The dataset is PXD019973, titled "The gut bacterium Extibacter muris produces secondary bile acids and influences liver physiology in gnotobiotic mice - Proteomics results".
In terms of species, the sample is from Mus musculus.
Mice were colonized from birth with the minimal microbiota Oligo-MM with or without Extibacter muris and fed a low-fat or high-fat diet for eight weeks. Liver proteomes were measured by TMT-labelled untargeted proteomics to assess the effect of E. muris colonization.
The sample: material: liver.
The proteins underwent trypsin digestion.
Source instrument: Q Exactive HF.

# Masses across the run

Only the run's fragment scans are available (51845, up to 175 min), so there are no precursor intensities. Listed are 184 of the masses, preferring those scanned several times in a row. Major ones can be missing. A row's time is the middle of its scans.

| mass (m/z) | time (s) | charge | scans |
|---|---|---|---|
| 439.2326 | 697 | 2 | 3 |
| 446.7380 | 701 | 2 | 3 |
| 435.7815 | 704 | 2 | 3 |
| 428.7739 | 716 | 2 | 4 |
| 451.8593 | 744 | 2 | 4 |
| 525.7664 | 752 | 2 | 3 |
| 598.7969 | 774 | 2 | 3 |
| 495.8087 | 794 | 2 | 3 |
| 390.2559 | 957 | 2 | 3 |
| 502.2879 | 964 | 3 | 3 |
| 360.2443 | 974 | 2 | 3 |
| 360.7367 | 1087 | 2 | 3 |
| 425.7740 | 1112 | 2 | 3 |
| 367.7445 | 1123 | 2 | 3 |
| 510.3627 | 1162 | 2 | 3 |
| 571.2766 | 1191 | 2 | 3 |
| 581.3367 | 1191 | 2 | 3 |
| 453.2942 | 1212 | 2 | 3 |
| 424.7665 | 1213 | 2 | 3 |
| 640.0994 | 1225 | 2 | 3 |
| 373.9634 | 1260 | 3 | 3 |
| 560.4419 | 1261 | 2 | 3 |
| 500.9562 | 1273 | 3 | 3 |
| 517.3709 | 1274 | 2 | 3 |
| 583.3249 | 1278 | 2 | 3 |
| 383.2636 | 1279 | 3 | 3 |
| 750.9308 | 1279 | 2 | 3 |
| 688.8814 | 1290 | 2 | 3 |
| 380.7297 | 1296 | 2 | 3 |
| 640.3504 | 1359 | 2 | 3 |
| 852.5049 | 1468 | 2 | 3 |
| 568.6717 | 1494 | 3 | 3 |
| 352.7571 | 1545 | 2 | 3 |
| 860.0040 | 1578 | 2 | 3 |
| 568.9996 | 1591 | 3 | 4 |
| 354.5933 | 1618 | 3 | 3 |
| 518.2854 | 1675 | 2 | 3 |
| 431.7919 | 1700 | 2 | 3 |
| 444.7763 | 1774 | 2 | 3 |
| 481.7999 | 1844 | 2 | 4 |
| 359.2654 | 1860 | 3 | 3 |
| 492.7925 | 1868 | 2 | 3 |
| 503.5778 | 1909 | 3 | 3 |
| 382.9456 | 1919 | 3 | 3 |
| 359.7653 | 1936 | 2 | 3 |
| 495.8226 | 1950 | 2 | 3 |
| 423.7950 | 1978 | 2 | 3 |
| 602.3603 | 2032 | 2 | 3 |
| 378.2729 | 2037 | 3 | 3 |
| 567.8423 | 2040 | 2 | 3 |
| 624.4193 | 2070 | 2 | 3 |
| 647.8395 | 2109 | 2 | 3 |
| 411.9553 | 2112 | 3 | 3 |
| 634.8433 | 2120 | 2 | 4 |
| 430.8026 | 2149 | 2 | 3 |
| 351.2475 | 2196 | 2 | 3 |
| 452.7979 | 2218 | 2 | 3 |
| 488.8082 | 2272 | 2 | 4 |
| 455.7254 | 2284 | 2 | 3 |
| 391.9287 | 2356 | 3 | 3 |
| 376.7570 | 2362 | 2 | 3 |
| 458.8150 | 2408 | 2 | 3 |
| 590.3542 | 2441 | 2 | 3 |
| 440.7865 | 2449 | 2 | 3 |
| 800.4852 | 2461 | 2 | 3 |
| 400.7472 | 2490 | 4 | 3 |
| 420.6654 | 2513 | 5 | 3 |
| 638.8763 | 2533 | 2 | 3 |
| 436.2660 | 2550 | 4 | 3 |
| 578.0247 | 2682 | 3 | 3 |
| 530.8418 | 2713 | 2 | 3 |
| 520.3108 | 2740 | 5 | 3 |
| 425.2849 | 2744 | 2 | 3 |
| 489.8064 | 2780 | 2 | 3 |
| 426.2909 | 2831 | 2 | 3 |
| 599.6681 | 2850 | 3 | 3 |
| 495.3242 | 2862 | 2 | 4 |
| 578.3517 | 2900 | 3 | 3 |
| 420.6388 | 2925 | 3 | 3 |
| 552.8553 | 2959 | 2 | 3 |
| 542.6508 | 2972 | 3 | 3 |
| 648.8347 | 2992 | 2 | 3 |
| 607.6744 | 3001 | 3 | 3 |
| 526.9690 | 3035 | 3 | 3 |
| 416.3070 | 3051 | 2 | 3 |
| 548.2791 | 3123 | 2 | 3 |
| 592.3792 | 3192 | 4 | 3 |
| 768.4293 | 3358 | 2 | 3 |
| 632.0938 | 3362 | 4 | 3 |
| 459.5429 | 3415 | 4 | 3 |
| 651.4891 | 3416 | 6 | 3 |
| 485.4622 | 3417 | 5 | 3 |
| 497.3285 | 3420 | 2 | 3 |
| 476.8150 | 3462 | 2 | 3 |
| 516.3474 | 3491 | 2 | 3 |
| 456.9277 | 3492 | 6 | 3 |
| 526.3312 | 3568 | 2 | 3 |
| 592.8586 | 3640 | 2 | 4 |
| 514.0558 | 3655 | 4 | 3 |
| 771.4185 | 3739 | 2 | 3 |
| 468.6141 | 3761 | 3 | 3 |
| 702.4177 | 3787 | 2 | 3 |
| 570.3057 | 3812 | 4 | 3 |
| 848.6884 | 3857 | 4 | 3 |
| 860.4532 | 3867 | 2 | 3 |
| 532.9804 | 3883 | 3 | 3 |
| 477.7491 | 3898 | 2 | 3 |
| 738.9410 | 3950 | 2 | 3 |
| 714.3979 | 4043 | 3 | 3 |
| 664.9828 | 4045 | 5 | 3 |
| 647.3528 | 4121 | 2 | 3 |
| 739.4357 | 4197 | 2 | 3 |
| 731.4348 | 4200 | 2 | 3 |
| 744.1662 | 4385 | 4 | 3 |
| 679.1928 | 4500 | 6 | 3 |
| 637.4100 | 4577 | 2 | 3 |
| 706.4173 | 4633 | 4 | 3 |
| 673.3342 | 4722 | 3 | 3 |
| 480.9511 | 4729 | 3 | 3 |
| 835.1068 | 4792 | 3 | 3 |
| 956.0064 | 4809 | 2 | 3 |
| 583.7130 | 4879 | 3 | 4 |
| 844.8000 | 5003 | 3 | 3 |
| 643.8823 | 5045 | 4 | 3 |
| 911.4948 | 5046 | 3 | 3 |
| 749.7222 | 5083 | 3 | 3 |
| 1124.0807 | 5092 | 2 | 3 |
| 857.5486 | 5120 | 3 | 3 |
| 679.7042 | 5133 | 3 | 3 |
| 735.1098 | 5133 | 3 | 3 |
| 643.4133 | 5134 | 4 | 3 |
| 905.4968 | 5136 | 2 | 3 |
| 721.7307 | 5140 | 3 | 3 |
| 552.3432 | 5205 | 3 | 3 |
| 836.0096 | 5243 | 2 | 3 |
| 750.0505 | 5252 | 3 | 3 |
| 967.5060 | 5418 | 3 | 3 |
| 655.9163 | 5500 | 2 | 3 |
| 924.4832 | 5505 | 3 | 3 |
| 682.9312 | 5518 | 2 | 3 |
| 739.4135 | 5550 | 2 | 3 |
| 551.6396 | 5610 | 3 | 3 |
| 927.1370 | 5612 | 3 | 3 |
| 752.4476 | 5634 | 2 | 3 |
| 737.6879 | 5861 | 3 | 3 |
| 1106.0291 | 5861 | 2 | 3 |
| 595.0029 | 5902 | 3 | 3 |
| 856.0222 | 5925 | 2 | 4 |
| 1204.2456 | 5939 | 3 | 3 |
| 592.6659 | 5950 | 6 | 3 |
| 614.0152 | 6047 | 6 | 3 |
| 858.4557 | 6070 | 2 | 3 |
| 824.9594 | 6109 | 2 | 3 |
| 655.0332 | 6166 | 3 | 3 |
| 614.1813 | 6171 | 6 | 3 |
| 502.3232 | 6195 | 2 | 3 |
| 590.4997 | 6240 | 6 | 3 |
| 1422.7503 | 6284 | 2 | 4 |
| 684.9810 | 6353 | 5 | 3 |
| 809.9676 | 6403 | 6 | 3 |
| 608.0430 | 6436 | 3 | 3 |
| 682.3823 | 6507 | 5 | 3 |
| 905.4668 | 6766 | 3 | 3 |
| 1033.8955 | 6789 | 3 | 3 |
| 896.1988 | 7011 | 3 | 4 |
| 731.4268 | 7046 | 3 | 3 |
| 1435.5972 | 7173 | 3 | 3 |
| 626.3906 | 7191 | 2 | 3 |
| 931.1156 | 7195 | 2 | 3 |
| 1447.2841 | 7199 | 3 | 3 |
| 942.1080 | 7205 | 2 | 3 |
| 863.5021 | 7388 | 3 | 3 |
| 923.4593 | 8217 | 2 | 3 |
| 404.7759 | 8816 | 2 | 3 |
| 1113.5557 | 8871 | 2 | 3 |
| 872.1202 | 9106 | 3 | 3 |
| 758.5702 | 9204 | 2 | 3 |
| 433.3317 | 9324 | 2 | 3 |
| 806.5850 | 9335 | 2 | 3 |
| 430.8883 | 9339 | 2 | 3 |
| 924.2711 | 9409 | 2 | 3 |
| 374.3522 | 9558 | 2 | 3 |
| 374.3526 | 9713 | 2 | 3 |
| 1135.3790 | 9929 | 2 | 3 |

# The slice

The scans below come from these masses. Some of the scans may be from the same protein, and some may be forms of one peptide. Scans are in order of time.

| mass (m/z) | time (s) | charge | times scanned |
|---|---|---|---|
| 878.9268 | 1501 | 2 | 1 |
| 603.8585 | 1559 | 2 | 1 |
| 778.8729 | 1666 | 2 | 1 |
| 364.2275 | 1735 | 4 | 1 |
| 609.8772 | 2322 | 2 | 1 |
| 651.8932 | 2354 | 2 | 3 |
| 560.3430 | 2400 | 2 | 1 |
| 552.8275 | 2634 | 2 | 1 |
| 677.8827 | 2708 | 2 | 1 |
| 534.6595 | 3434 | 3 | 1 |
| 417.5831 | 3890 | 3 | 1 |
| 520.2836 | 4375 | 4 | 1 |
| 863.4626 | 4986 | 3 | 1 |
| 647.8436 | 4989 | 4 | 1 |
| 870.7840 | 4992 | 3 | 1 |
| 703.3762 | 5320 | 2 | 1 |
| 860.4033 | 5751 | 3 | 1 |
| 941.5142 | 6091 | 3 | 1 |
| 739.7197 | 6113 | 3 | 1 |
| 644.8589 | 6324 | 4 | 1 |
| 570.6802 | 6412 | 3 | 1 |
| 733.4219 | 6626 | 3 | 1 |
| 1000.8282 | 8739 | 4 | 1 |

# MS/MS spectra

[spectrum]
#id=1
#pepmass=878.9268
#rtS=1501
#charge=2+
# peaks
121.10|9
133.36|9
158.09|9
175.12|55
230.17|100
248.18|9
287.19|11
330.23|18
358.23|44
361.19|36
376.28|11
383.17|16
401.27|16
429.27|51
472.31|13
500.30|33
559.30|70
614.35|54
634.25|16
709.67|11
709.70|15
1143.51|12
Peptide matches:
1. (tmt)-GAAANPENEDQQQR - very likely, 90%
Protein: Talin-2 (Tln2, Q71LX4)
Peak annotations:
158.09 → y1-NH3
175.12 → y1
230.17 → whole tag
287.19 → b1
330.23 → a2
358.23 → b2
401.27 → a3
429.27 → b3
472.31 → a4
500.30 → b4
559.30 → y4
614.35 → b5
1143.51 → y9

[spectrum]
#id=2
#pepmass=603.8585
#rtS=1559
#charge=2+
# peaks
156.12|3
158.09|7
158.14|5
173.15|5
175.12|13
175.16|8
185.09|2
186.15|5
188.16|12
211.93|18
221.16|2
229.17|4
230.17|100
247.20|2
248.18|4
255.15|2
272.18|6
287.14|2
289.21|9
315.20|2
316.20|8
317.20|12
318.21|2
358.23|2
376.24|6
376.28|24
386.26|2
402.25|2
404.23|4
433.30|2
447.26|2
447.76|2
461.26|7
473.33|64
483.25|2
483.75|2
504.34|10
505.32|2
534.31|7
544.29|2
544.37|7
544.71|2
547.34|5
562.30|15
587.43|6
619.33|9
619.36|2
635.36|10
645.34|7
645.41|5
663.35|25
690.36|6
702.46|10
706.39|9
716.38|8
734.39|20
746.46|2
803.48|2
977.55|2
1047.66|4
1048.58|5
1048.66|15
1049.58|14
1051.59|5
Peptide matches:
1. (tmt)-SSGTTAPK(tmt) - near certain, 99%
Protein: NADH dehydrogenase [ubiquinone] flavoprotein 1, mitochondrial (Ndufv1, Q91YT0)
Peak annotations:
230.17 → whole tag
289.21 → a1
317.20 → b1
376.24 → a2
376.28 → y1
402.25 → y6++
404.23 → b2
461.26 → b3
473.33 → y2
534.31 → a4
544.29 → b4-H2O
544.37 → y3
562.30 → b4
635.36 → a5
645.34 → b5-H2O
645.41 → y4
663.35 → b5
706.39 → a6
716.38 → b6-H2O
734.39 → b6
746.46 → y5
803.48 → y6

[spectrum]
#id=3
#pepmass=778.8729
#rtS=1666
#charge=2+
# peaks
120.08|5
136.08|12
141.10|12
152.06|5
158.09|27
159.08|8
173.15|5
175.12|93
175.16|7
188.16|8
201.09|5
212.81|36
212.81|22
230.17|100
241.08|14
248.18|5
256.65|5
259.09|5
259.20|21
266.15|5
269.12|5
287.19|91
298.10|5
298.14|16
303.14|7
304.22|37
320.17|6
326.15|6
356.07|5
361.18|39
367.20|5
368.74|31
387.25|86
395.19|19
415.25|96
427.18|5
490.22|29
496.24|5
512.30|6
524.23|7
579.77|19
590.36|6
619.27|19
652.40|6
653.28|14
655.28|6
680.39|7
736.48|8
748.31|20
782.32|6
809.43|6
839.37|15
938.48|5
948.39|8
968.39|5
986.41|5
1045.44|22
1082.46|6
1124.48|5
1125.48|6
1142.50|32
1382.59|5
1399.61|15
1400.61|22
Peptide matches:
1. (tmt)-GQPPAEEEEGER - near certain, 99%
Protein: Zinc finger CCCH domain-containing protein 4 (Zc3h4, Q6ZPZ3)
Peak annotations:
158.09 → y1-NH3
175.12 → y1
201.09 → int. AE
230.17 → whole tag
241.08 → int. EE-H2O
259.09 → int. EE
259.20 → a1
266.15 → int. PPA
287.19 → b1
298.14 → int. PAE
361.18 → y3
387.25 → a2
395.19 → int. PPAE
415.25 → b2
427.18 → int. PAEE
490.22 → y4
512.30 → b3
524.23 → int. PPAEE
619.27 → y5
652.40 → a5
653.28 → int. PPAEEE
680.39 → b5
748.31 → y6
809.43 → b6
938.48 → b7
948.39 → y8
1045.44 → y9
1124.48 → y10-H2O
1125.48 → y10-NH3
1142.50 → y10

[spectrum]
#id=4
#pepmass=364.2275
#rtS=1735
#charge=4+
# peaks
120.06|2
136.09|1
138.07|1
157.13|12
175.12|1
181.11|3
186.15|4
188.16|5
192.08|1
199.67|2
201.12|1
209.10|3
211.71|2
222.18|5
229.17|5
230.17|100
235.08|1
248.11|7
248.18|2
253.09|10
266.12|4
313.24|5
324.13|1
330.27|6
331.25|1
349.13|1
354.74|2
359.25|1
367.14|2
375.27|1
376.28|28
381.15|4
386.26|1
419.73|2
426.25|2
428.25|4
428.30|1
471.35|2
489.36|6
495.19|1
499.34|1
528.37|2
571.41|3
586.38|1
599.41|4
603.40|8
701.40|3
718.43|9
Peptide matches:
1. (tmt)-KLGAHDNLK(tmt) - toss-up, 60%
2. K(tmt)LGAHDNLK(tmt) - long shot, 35%
The peaks do not settle the modification site.
Protein: Fatty acid-binding protein, intestinal (Fabp2, P55050)
Peak annotations under the best match:
230.17 → whole tag
266.12 → int. GAH
324.13 → int. AHD
330.27 → a1
359.25 → y1-NH3
367.14 → int. HDN
376.28 → y1
381.15 → int. GAHD
419.73 → y5-NH3++
426.25 → b6++
428.25 → y5++
471.35 → b2
489.36 → y2
528.37 → b3
571.41 → a4
586.38 → y3-NH3
599.41 → b4
603.40 → y3
701.40 → y4-NH3
718.43 → y4

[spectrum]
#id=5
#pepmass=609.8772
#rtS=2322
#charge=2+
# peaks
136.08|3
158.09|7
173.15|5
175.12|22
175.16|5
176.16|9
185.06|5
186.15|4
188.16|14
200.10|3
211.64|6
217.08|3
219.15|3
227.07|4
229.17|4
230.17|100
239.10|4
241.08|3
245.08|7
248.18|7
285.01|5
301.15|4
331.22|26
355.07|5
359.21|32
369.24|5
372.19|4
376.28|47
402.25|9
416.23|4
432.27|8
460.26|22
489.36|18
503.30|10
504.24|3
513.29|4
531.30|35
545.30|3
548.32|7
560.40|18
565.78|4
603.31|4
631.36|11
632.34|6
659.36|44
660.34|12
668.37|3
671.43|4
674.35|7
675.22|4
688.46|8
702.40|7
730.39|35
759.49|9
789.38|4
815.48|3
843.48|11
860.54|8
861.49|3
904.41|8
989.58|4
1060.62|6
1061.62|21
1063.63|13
Peptide matches:
1. (tmt)-ETAQALK(tmt) - very likely, 85%
2. (tmt)-ETAQAIK(tmt) - long shot, 15%
I/L variants: identical fragment masses.
Protein: Talin-2 (Tln2, Q71LX4) (or a close relative)
Peak annotations under the best match:
200.10 → int. AQ
230.17 → whole tag
301.15 → int. TAQ
331.22 → a1
359.21 → b1
372.19 → int. TAQA
376.28 → y1
432.27 → a2
460.26 → b2
489.36 → y2
503.30 → a3
513.29 → b3-H2O
531.30 → b3
560.40 → y3
631.36 → a4
659.36 → b4
671.43 → y4-NH3
688.46 → y4
702.40 → a5
730.39 → b5
759.49 → y5
815.48 → a6
843.48 → b6
860.54 → y6

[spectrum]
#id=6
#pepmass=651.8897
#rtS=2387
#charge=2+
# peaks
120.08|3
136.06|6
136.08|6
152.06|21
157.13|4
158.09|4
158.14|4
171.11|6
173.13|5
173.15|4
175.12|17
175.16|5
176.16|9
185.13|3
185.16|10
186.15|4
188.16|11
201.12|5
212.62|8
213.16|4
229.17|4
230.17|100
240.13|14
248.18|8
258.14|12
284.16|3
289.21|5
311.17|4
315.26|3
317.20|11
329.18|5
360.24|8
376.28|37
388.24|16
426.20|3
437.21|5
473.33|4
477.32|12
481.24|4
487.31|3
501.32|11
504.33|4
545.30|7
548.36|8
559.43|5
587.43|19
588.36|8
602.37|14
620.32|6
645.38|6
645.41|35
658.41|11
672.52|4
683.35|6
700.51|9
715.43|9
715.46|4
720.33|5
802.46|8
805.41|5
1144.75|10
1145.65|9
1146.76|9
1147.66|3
Peptide matches:
1. (tmt)-SALSGPGQK(tmt) - near certain, 99%
Protein: Glucokinase regulatory protein (Gckr, Q91X44)
Peak annotations:
230.17 → whole tag
240.13 → int. LSG-H2O
258.14 → int. LSG
289.21 → a1
317.20 → b1
329.18 → int. ALSG
360.24 → a2
376.28 → y1
388.24 → b2
473.33 → a3
487.31 → y2-NH3
501.32 → b3
504.33 → y2
588.36 → b4
645.38 → b5
658.41 → y4
715.43 → y5
802.46 → y6

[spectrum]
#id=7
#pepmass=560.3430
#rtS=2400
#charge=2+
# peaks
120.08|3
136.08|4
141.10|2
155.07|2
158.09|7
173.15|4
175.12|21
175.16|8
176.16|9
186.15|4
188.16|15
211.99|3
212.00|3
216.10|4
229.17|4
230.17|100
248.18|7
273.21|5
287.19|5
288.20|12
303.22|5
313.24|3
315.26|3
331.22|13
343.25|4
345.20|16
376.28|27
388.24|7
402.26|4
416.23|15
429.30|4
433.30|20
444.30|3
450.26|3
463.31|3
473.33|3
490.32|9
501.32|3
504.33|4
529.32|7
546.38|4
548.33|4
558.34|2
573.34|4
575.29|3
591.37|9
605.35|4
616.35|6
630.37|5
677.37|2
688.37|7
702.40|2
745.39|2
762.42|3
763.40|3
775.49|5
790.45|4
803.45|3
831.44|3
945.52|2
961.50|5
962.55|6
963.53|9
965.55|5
Peptide matches:
1. (tmt)-DAISAGK(tmt) - near certain, 99%
Protein: Calcium homeostasis endoplasmic reticulum protein (Cherp, Q8CGZ0)
Peak annotations:
216.10 → int. SAG
230.17 → whole tag
345.20 → b1
376.28 → y1
388.24 → a2
416.23 → b2
433.30 → y2
501.32 → a3
504.33 → y3
529.32 → b3
591.37 → y4
616.35 → b4
775.49 → y6

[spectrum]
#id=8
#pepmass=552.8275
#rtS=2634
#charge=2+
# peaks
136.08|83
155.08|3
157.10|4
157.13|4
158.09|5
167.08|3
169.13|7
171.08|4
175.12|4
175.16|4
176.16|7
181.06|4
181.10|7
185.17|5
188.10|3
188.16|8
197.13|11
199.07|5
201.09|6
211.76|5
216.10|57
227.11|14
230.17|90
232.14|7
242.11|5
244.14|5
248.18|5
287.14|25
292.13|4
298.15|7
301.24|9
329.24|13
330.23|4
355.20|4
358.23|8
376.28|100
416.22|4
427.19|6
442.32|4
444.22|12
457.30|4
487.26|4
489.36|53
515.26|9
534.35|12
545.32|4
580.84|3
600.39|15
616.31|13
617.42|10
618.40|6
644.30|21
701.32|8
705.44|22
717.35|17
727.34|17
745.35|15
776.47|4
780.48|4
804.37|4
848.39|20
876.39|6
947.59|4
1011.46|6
Peptide matches:
1. TNAISEIK(tmt) - near certain, 99%
Protein: Drebrin-like protein (Dbnl, Q62418)
Peak annotations:
188.10 → a2
199.07 → b2-NH3
216.10 → b2
230.17 → whole tag
287.14 → b3
376.28 → y1
489.36 → y2
600.39 → y3-H2O
618.40 → y3
705.44 → y4

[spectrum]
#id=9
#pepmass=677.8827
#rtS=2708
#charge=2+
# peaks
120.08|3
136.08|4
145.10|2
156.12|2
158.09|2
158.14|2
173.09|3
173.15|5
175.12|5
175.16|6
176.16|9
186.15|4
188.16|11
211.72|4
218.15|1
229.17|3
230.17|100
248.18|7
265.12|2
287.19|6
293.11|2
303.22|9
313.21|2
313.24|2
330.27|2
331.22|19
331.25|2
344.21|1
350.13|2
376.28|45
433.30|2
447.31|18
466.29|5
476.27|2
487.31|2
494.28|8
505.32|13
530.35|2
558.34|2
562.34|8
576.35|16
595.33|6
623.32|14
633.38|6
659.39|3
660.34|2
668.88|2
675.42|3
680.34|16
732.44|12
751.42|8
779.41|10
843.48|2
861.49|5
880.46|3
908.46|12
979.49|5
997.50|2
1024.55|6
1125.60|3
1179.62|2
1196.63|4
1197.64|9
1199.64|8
Peptide matches:
1. (tmt)-TYEGVEAK(tmt) - near certain, 99%
Protein: Fatty acid-binding protein, intestinal (Fabp2, P55050)
Peak annotations:
136.08 → imm(Y)
230.17 → whole tag
265.12 → int. YE-CO
293.11 → int. YE
303.22 → a1
331.22 → b1
350.13 → int. YEG
376.28 → y1
447.31 → y2
466.29 → a2
476.27 → b2-H2O
494.28 → b2
558.34 → y3-H2O
576.35 → y3
595.33 → a3
623.32 → b3
668.88 → parent-H2O++
675.42 → y4
680.34 → b4
732.44 → y5
751.42 → a5
779.41 → b5
843.48 → y6-H2O
861.49 → y6
880.46 → a6
908.46 → b6
979.49 → b7
1024.55 → y7

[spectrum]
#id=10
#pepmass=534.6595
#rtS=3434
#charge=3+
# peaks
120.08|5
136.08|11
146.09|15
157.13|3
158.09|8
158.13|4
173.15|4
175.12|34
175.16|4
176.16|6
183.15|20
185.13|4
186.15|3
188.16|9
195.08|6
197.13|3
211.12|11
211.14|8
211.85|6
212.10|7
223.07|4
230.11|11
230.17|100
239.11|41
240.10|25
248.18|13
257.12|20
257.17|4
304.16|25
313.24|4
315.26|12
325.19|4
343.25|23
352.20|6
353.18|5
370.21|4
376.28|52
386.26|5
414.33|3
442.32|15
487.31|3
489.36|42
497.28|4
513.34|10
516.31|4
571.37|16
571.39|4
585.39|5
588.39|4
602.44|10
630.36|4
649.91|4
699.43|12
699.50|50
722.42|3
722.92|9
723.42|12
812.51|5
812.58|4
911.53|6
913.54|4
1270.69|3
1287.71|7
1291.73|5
Peptide matches:
1. (tmt)-LVEQLK(tmt)EER - near certain, 99%
Protein: Luc7-like protein 3 (Luc7l3, Q5SUF2)
Peak annotations:
158.09 → y1-NH3
175.12 → y1
230.17 → whole tag
304.16 → y2
315.26 → a1
343.25 → b1
414.33 → a2
442.32 → b2
516.31 → y6++
571.37 → b3
585.39 → b6++
630.36 → y8++
649.91 → b7++
699.43 → b4
812.51 → b5

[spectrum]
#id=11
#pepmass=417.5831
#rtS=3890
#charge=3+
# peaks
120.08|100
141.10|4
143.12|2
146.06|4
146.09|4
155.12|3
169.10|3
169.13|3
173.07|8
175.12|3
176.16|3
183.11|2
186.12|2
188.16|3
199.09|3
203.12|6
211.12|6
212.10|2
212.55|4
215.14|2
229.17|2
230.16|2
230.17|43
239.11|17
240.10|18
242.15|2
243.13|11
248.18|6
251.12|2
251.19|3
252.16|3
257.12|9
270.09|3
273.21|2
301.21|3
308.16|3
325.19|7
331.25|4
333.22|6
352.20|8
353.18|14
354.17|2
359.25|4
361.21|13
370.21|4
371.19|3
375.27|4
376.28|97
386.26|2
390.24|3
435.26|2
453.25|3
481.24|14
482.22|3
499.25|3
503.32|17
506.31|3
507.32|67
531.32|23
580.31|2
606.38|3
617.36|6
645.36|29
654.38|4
Peptide matches:
1. (tmt)-MGINVMK(tmt) - very likely, 95%
Protein: Fatty acid-binding protein, intestinal (Fabp2, P55050)
Peak annotations:
230.17 → whole tag
333.22 → a1
359.25 → y1-NH3
361.21 → b1
376.28 → y1
390.24 → a2
503.32 → a3
507.32 → y2
531.32 → b3
606.38 → y3
617.36 → a4
645.36 → b4

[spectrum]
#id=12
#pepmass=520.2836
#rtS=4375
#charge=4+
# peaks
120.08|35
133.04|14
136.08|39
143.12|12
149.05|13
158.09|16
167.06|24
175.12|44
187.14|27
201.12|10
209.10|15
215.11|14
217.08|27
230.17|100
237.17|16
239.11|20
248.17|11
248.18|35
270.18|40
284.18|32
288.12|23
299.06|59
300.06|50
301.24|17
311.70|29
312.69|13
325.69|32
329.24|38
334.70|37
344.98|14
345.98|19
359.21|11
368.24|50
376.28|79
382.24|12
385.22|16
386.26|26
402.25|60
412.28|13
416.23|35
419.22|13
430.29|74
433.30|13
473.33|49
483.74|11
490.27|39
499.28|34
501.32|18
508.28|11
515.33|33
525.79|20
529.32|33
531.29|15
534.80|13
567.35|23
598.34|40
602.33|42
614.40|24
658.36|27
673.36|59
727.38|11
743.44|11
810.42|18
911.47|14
Peptide matches:
1. (tmt)-VTHTITDAVTHAAEGLGR - near certain, 99%
Protein: Protein FAM25A (Fam25a, Q8CF02)
Peak annotations:
158.09 → y1-NH3
175.12 → y1
215.11 → y2-NH3
230.17 → whole tag
284.18 → b3++
288.12 → int. TDA
301.24 → a1
325.69 → b4-H2O++
329.24 → b1
334.70 → b4++
382.24 → b5-H2O++
385.22 → y4-NH3
402.25 → y4
412.28 → b2-H2O
430.29 → b2
490.27 → b7-H2O++
499.28 → b7++
525.79 → b8-H2O++
531.29 → y5
534.80 → b8++
567.35 → b3
602.33 → y6
673.36 → y7
810.42 → y8
911.47 → y9

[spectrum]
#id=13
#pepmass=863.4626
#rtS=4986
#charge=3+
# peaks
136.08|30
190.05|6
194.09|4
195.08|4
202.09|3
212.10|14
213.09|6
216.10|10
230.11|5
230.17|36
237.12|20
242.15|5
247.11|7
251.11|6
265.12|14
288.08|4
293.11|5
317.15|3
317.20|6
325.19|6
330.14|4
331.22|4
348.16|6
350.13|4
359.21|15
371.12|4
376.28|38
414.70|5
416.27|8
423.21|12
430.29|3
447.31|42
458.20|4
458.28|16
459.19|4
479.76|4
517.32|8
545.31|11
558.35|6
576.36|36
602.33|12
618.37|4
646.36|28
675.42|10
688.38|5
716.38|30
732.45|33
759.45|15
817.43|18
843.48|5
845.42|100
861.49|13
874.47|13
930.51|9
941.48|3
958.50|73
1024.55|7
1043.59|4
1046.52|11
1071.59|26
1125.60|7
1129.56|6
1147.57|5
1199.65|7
Relative to scan 9, the neutral mass is about 1233.62 Da heavier. Shared peaks include scan 9's y1, y2, y3, y4, y5, y6 and y7.
Peptide matches:
1. (tmt)-EVSGNELIQTYTYEGVEAK(tmt) - very likely, 90%
Protein: Fatty acid-binding protein, intestinal (Fabp2, P55050)
Peak annotations:
136.08 → imm(Y)
212.10 → int. QT-H2O
230.11 → int. QT
230.17 → whole tag
237.12 → int. TY-CO
242.15 → int. IQ
247.11 → int. TY-H2O
265.12 → int. TY
293.11 → int. YE
331.22 → a1
350.13 → int. YEG
359.21 → b1
376.28 → y1
430.29 → a2
447.31 → y2
458.28 → b2
517.32 → a3
545.31 → b3
558.35 → y3-H2O
576.36 → y3
602.33 → b4
675.42 → y4
688.38 → a5
716.38 → b5
732.45 → y5
817.43 → a6
843.48 → y6-H2O
845.42 → b6
861.49 → y6
930.51 → a7
941.48 → b7-NH3
958.50 → b7
1024.55 → y7
1043.59 → a8
1071.59 → b8
1125.60 → y8
1199.65 → b9

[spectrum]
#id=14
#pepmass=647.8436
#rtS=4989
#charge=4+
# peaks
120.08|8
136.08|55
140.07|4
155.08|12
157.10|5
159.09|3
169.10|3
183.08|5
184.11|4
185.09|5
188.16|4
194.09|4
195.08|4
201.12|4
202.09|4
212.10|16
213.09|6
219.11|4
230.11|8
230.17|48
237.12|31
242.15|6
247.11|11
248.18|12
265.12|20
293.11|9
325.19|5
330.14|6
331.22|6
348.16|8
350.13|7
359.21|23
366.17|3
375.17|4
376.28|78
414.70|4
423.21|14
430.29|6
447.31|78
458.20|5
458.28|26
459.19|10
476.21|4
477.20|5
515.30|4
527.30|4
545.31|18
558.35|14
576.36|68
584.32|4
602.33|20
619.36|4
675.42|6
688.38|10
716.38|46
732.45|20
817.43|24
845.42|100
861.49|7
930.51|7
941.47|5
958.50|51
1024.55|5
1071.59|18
The same neutral mass as scan 13, at another charge and at about the same time. The peaks in common include that scan's b8, y1, y2, y3, y4, y5, y6 and y7.
Peptide matches:
1. (tmt)-EVSGNELIQTYTYEGVEAK(tmt) - near certain, 99%
Protein: Fatty acid-binding protein, intestinal (Fabp2, P55050)
Peak annotations:
136.08 → imm(Y)
157.10 → int. GV
212.10 → int. QT-H2O
230.11 → int. QT
230.17 → whole tag
237.12 → int. TY-CO
242.15 → int. IQ
247.11 → int. TY-H2O
265.12 → int. TY
293.11 → int. YE
331.22 → a1
348.16 → int. TYT-H2O
350.13 → int. YEG
359.21 → b1
366.17 → int. TYT
376.28 → y1
430.29 → a2
447.31 → y2
458.28 → b2
527.30 → b3-H2O
545.31 → b3
558.35 → y3-H2O
576.36 → y3
584.32 → b4-H2O
602.33 → b4
675.42 → y4
688.38 → a5
716.38 → b5
732.45 → y5
817.43 → a6
845.42 → b6
861.49 → y6
930.51 → a7
941.47 → b7-NH3
958.50 → b7
1024.55 → y7
1071.59 → b8

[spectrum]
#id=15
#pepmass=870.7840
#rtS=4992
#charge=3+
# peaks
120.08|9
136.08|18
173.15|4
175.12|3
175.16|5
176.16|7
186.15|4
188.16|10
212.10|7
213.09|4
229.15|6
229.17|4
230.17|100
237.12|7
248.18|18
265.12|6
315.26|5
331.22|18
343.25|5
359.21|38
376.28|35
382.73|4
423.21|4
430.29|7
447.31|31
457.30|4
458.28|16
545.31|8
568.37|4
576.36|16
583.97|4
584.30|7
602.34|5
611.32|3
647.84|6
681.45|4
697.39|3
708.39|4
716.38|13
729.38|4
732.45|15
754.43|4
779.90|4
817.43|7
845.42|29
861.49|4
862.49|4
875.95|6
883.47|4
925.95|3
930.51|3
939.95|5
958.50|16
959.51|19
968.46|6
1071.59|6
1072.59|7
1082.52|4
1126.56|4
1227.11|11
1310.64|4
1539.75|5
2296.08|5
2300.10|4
Relative to scan 13, this peptide measures about 21.96 Da heavier. Recurring here: that scan's b5, b6, b7, b8, y1, y2, y3 and y5. Moved by the same mass: that scan's y6 to 883.47.
Peptide matches:
1. (tmt)-EVSGNELIQTYTYEGVEAK(tmt) with a sodium ion in place of a proton (+21.982 Da) (unlocalised) - very likely, 90%
Protein: Fatty acid-binding protein, intestinal (Fabp2, P55050)
Peak annotations:
136.08 → imm(Y)
230.17 → whole tag
237.12 → int. TY-CO
265.12 → int. TY
331.22 → a1
359.21 → b1
376.28 → y1
430.29 → a2
447.31 → y2
458.28 → b2
545.31 → b3
576.36 → y3
602.34 → b4
716.38 → b5
732.45 → y5
817.43 → a6
845.42 → b6
883.47 → y6
930.51 → a7
958.50 → b7
959.51 → b7 isotope
1071.59 → b8
1072.59 → b8 isotope
1310.64 → y9
1539.75 → y11

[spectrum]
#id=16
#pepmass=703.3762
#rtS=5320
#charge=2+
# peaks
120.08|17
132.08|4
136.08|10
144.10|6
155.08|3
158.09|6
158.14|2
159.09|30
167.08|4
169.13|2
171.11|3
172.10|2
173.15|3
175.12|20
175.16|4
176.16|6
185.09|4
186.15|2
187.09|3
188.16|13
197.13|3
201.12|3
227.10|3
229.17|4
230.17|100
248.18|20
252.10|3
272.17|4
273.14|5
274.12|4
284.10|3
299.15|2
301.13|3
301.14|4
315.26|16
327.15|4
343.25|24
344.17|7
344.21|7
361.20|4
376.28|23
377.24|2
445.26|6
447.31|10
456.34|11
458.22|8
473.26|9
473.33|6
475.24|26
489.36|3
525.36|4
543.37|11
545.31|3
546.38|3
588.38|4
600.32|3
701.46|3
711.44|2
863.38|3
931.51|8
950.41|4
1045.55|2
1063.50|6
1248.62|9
Peptide matches:
1. (tmt)-LLSWSDNWR - near certain, 99%
Protein: 5'(3')-deoxyribonucleotidase, cytosolic type (Nt5c, Q9JM14)
Peak annotations:
158.09 → y1-NH3
159.09 → imm(W)
175.12 → y1
230.17 → whole tag
315.26 → a1
343.25 → b1
344.17 → y2-NH3
361.20 → y2
456.34 → b2
458.22 → y3-NH3
475.24 → y3
525.36 → b3-H2O
543.37 → b3
711.44 → b4-H2O
863.38 → y6
931.51 → b6
950.41 → y7
1045.55 → b7
1063.50 → y8

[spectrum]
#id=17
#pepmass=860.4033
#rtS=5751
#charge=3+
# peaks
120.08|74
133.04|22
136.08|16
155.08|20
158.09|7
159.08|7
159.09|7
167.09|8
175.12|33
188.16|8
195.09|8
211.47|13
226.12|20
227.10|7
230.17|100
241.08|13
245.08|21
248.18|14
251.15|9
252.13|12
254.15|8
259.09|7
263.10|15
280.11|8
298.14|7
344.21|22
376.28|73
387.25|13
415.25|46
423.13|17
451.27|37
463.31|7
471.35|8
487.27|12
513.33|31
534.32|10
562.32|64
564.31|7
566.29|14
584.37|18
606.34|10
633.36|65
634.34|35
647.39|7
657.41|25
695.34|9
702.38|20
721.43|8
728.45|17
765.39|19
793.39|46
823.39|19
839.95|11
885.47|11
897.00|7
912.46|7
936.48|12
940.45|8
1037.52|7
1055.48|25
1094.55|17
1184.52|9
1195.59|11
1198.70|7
Peptide matches:
1. (tmt)-NAFAC(cam)FDEEATGTIQEDYLR - near certain, 99%
Protein: Myosin regulatory light chain 12B (Myl12b, Q3THE2)
Peak annotations:
120.08 → imm(F)
133.04 → imm(C(cam))
136.08 → imm(Y)
158.09 → y1-NH3
159.08 → int. TG
175.12 → y1
230.17 → whole tag
241.08 → int. EE-H2O
245.08 → int. DE
259.09 → int. EE
263.10 → int. FD
344.21 → b1
387.25 → a2
415.25 → b2
423.13 → int. C(cam)FD
451.27 → y3
534.32 → a3
562.32 → b3
566.29 → y4
633.36 → b4
695.34 → y5
765.39 → a5
793.39 → b5
823.39 → y6
912.46 → a6
936.48 → y7
940.45 → b6
1037.52 → y8
1055.48 → b7
1094.55 → y9
1184.52 → b8
1195.59 → y10

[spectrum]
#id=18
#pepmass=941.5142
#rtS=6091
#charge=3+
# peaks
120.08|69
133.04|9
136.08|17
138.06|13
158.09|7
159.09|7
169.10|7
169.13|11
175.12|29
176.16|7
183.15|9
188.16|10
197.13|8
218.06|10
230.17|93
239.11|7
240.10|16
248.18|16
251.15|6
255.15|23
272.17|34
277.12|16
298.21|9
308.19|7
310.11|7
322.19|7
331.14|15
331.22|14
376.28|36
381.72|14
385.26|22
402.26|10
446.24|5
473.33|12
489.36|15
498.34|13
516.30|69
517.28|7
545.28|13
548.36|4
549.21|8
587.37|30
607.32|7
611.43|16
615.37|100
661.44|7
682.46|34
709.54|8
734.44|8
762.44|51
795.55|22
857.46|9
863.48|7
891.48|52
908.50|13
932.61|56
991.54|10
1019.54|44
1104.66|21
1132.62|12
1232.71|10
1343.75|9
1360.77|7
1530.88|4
Peptide matches:
1. (tmt)-TANVFEQIC(cam)GLQQGDHLALILPR - near certain, 99%
Protein: Acyl-coenzyme A synthetase ACSM1, mitochondrial (Acsm1, Q91VA0)
Peak annotations:
120.08 → imm(F)
133.04 → imm(C(cam))
158.09 → y1-NH3
175.12 → y1
218.06 → int. C(cam)G
230.17 → whole tag
251.15 → int. HL
255.15 → y2-NH3
272.17 → y2
277.12 → int. FE
298.21 → int. LAL
310.11 → int. GDH
322.19 → int. HLA
331.14 → int. IC(cam)G
331.22 → b1
385.26 → y3
402.26 → b2
498.34 → y4
516.30 → b3
587.37 → a4
611.43 → y5
615.37 → b4
682.46 → y6
734.44 → a5
762.44 → b5
795.55 → y7
863.48 → a6
891.48 → b6
932.61 → y8
991.54 → a7
1019.54 → b7
1104.66 → y10
1132.62 → b8
1232.71 → y11
1343.75 → y12-NH3
1360.77 → y12
1530.88 → y14

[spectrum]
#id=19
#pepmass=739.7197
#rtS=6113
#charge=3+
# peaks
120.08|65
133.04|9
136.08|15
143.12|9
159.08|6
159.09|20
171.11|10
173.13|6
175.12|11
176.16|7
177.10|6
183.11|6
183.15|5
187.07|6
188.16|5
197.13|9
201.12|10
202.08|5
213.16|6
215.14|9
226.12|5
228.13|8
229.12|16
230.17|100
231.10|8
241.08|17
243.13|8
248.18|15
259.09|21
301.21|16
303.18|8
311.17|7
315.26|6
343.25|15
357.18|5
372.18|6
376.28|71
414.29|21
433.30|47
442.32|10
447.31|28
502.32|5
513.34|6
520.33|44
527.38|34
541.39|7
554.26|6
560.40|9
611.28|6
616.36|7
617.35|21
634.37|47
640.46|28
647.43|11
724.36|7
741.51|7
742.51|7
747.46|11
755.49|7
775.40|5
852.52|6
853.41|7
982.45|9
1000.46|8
Peptide matches:
1. VAGTGEGGLEELVEELNSGK(tmt) - very likely, 90%
Protein: Drebrin-like protein (Dbnl, Q62418)
Peak annotations:
143.12 → a2
171.11 → b2
228.13 → b3
230.17 → whole tag
311.17 → b4-H2O
357.18 → int. ELN
372.18 → int. LEE
376.28 → y1
433.30 → y2
502.32 → y3-H2O
520.33 → y3
554.26 → b7-H2O
611.28 → b8-H2O
616.36 → y4-H2O
617.35 → y4-NH3
634.37 → y4
724.36 → b9-H2O
747.46 → y5
853.41 → b10-H2O
982.45 → b11-H2O
1000.46 → b11

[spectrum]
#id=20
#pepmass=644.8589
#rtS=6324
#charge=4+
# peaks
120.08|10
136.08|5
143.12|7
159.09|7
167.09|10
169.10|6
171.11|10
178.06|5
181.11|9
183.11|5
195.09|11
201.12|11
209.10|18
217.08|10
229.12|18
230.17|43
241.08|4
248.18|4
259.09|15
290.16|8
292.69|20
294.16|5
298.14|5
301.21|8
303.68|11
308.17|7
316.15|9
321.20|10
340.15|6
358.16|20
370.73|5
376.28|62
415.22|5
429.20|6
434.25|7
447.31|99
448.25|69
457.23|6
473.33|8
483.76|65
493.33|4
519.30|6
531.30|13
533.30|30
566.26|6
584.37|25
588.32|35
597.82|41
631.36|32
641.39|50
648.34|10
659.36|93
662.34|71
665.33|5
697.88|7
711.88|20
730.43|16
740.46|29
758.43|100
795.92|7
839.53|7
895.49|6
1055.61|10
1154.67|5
Peptide matches:
1. (tmt)-ATEGAVHAVEEVVSEVVGHAK(tmt) - near certain, 99%
Protein: Protein FAM25A (Fam25a, Q8CF02)
Peak annotations:
143.12 → int. AV-CO
167.09 → int. GH-CO
171.11 → int. AV
181.11 → int. HA-CO
195.09 → int. GH
201.12 → int. VE-CO
209.10 → int. HA
217.08 → int. SE
229.12 → int. VE
230.17 → whole tag
241.08 → int. EE-H2O
259.09 → int. EE
292.69 → y3++
294.16 → int. VGH
298.14 → int. VSE-H2O
301.21 → b1
308.17 → int. AVH
316.15 → int. VSE
321.20 → y4++
340.15 → int. VEE-H2O
358.16 → int. VEE
370.73 → y5++
376.28 → y1
415.22 → int. EVVS
429.20 → int. AVEE
447.31 → y2
448.25 → b7++
457.23 → int. VEEV
483.76 → b8++
519.30 → y8-H2O++
531.30 → b3
533.30 → b9++
584.37 → y3
588.32 → b4
597.82 → b10++
631.36 → a5
641.39 → y4
659.36 → b5
662.34 → b11++
711.88 → b12++
730.43 → a6
740.46 → y5
758.43 → b6
795.92 → b14-H2O++
839.53 → y6
895.49 → b7
1055.61 → y8
1154.67 → y9

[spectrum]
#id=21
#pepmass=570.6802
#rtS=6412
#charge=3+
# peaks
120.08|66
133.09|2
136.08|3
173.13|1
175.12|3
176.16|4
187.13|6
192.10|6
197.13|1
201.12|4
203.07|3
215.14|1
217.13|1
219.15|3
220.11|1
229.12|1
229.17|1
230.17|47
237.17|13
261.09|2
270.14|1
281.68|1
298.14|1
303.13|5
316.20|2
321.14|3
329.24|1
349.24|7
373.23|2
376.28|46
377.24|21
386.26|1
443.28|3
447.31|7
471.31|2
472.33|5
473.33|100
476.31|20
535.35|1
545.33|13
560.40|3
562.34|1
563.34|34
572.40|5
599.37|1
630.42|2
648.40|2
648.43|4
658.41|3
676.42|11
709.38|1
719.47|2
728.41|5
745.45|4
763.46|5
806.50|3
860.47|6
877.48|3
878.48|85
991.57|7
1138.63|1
Peptide matches:
1. (tmt)-FVSISDLFVPK(tmt) - near certain, 99%
Protein: Rab GDP dissociation inhibitor beta (Gdi2, Q61598)
Peak annotations:
120.08 → imm(F)
173.13 → int. SI-CO
197.13 → int. VP
201.12 → int. SI
203.07 → int. SD
229.12 → int. DL
230.17 → whole tag
237.17 → y2++
349.24 → a1
376.28 → y1
377.24 → b1
473.33 → y2
476.31 → b2
535.35 → a3
545.33 → b3-H2O
563.34 → b3
572.40 → y3
648.43 → a4
658.41 → b4-H2O
676.42 → b4
719.47 → y4
745.45 → b5-H2O
763.46 → b5
860.47 → b6-H2O
878.48 → b6
991.57 → b7
1138.63 → b8

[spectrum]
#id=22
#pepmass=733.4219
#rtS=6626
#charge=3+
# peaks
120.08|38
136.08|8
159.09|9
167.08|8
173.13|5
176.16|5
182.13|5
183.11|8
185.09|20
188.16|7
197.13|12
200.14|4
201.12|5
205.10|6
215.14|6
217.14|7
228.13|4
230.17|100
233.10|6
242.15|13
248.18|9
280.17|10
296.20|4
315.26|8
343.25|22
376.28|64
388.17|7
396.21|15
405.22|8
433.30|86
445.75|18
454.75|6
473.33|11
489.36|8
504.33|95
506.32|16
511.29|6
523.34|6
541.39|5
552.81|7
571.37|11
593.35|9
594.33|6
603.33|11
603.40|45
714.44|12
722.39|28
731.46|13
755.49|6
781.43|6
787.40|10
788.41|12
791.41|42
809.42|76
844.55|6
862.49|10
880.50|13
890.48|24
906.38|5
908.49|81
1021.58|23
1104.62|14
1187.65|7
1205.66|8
Peptide matches:
1. (tmt)-LYSESVLTTMLQVAGK(tmt) - near certain, 99%
Protein: Glucokinase regulatory protein (Gckr, Q91X44)
Peak annotations:
136.08 → imm(Y)
197.13 → int. LT-H2O
200.14 → int. QV-CO
205.10 → int. TM-CO
215.14 → int. LT
228.13 → int. QV
230.17 → whole tag
233.10 → int. TM
242.15 → int. LQ
315.26 → a1
343.25 → b1
376.28 → y1
433.30 → y2
504.33 → y3
506.32 → b2
593.35 → b3
603.40 → y4
714.44 → y5-NH3
722.39 → b4
731.46 → y5
781.43 → a5
791.41 → b5-H2O
809.42 → b5
844.55 → y6
880.50 → a6
890.48 → b6-H2O
908.49 → b6
1021.58 → b7
1104.62 → b8-H2O
1205.66 → b9-H2O

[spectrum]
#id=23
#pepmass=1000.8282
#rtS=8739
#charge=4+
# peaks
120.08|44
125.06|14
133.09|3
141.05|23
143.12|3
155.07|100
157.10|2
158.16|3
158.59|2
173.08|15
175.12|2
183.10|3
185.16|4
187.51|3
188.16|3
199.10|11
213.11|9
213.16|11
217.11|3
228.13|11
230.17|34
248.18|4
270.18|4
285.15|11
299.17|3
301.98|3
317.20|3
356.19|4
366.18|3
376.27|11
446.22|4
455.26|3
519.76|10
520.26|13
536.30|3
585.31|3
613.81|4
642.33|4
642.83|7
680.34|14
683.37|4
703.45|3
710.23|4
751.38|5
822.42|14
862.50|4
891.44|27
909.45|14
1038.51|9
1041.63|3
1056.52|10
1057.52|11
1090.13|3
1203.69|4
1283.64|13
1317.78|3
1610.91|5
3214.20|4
Peptide matches:
1. (tmt)-STFDAASFIGGIVLVLGVQAVIFFLYK(tmt)FC(cam)K(tmt) with an M+2 precursor - very likely, 85%
2. (tmt)-STFDAASFIGGIVLVLGVQ(deam)AVIFFLYK(tmt)FC(cam)K(tmt) with an M+1 precursor - long shot, 5%
The 1 Da shift has two readings: isotope or deamidation.
Protein: Sialomucin core protein 24 (Cd164, Q9R0L9)
Peak annotations under the best match:
120.08 → imm(F)
228.13 → int. IGG
230.17 → whole tag
270.18 → int. GIV
285.15 → int. GVQ
299.17 → int. VQA
317.20 → b1
356.19 → int. GVQA
376.27 → y1
536.30 → y2
680.34 → b4
683.37 → y3
751.38 → b5
822.42 → b6
862.50 → y9++
891.44 → b7-H2O
909.45 → b7
1038.51 → b8-H2O
1056.52 → b8
1057.52 → b8 isotope
1203.69 → y5
1283.64 → b11
1610.91 → y8

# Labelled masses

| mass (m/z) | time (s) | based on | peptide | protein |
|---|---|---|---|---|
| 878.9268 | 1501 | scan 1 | (tmt)-GAAANPENEDQQQR | Tln2 |
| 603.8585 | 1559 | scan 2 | (tmt)-SSGTTAPK(tmt) | Ndufv1 |
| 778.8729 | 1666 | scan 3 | (tmt)-GQPPAEEEEGER | Zc3h4 |
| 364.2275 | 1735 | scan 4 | (tmt)-KLGAHDNLK(tmt) (site uncertain) | Fabp2 |
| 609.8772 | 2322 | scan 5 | (tmt)-ETAQALK(tmt) | Tln2 (or a close relative) |
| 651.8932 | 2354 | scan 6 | (tmt)-SALSGPGQK(tmt) | Gckr |
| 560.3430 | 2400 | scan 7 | (tmt)-DAISAGK(tmt) | Cherp |
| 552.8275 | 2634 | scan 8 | TNAISEIK(tmt) | Dbnl |
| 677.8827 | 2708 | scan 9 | (tmt)-TYEGVEAK(tmt) | Fabp2 |
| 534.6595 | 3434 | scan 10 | (tmt)-LVEQLK(tmt)EER | Luc7l3 |
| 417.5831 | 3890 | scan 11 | (tmt)-MGINVMK(tmt) | Fabp2 |
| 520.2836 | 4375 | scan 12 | (tmt)-VTHTITDAVTHAAEGLGR | Fam25a |
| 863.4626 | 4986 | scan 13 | (tmt)-EVSGNELIQTYTYEGVEAK(tmt) | Fabp2 |
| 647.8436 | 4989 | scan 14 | (tmt)-EVSGNELIQTYTYEGVEAK(tmt) | Fabp2 |
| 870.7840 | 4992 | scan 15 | (tmt)-EVSGNELIQTYTYEGVEAK(tmt), carrying a sodium ion in place of a proton (+21.982 Da) at an undetermined site | Fabp2 |
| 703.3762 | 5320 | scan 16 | (tmt)-LLSWSDNWR | Nt5c |
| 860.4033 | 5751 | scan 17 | (tmt)-NAFAC(cam)FDEEATGTIQEDYLR | Myl12b |
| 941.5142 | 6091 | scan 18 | (tmt)-TANVFEQIC(cam)GLQQGDHLALILPR | Acsm1 |
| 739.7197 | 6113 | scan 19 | VAGTGEGGLEELVEELNSGK(tmt) | Dbnl |
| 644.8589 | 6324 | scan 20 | (tmt)-ATEGAVHAVEEVVSEVVGHAK(tmt) | Fam25a |
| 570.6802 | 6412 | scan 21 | (tmt)-FVSISDLFVPK(tmt) | Gdi2 |
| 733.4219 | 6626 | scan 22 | (tmt)-LYSESVLTTMLQVAGK(tmt) | Gckr |
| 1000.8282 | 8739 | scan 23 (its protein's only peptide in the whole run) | (tmt)-STFDAASFIGGIVLVLGVQAVIFFLYK(tmt)FC(cam)K(tmt) with an M+2 precursor | Cd164 (rests on one peptide) |

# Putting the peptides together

- Scans 1 and 5: 2 peptides of Talin-2 (Tln2, Q71LX4). These scans cover residues 880-893 and 1126-1132 of its 2375 residues. 1 of the peptides could also come from a close relative.
- Scans 4, 9, 11, 13, 14 and 15: 4 peptides of Fatty acid-binding protein, intestinal (Fabp2, P55050). These scans cover residues 22-28, 30-38 and 108-126 of its 132 residues.
- Scans 6 and 22: 2 peptides of Glucokinase regulatory protein (Gckr, Q91X44). These scans cover residues 74-89 and 603-611 of its 623 residues.
- Scans 8 and 19: 2 peptides of Drebrin-like protein (Dbnl, Q62418). These scans cover residues 42-61 and 165-172 of its 436 residues.
- Scans 12 and 20: 2 peptides of Protein FAM25A (Fam25a, Q8CF02). These scans cover residues 20-40 and 69-86 of its 89 residues.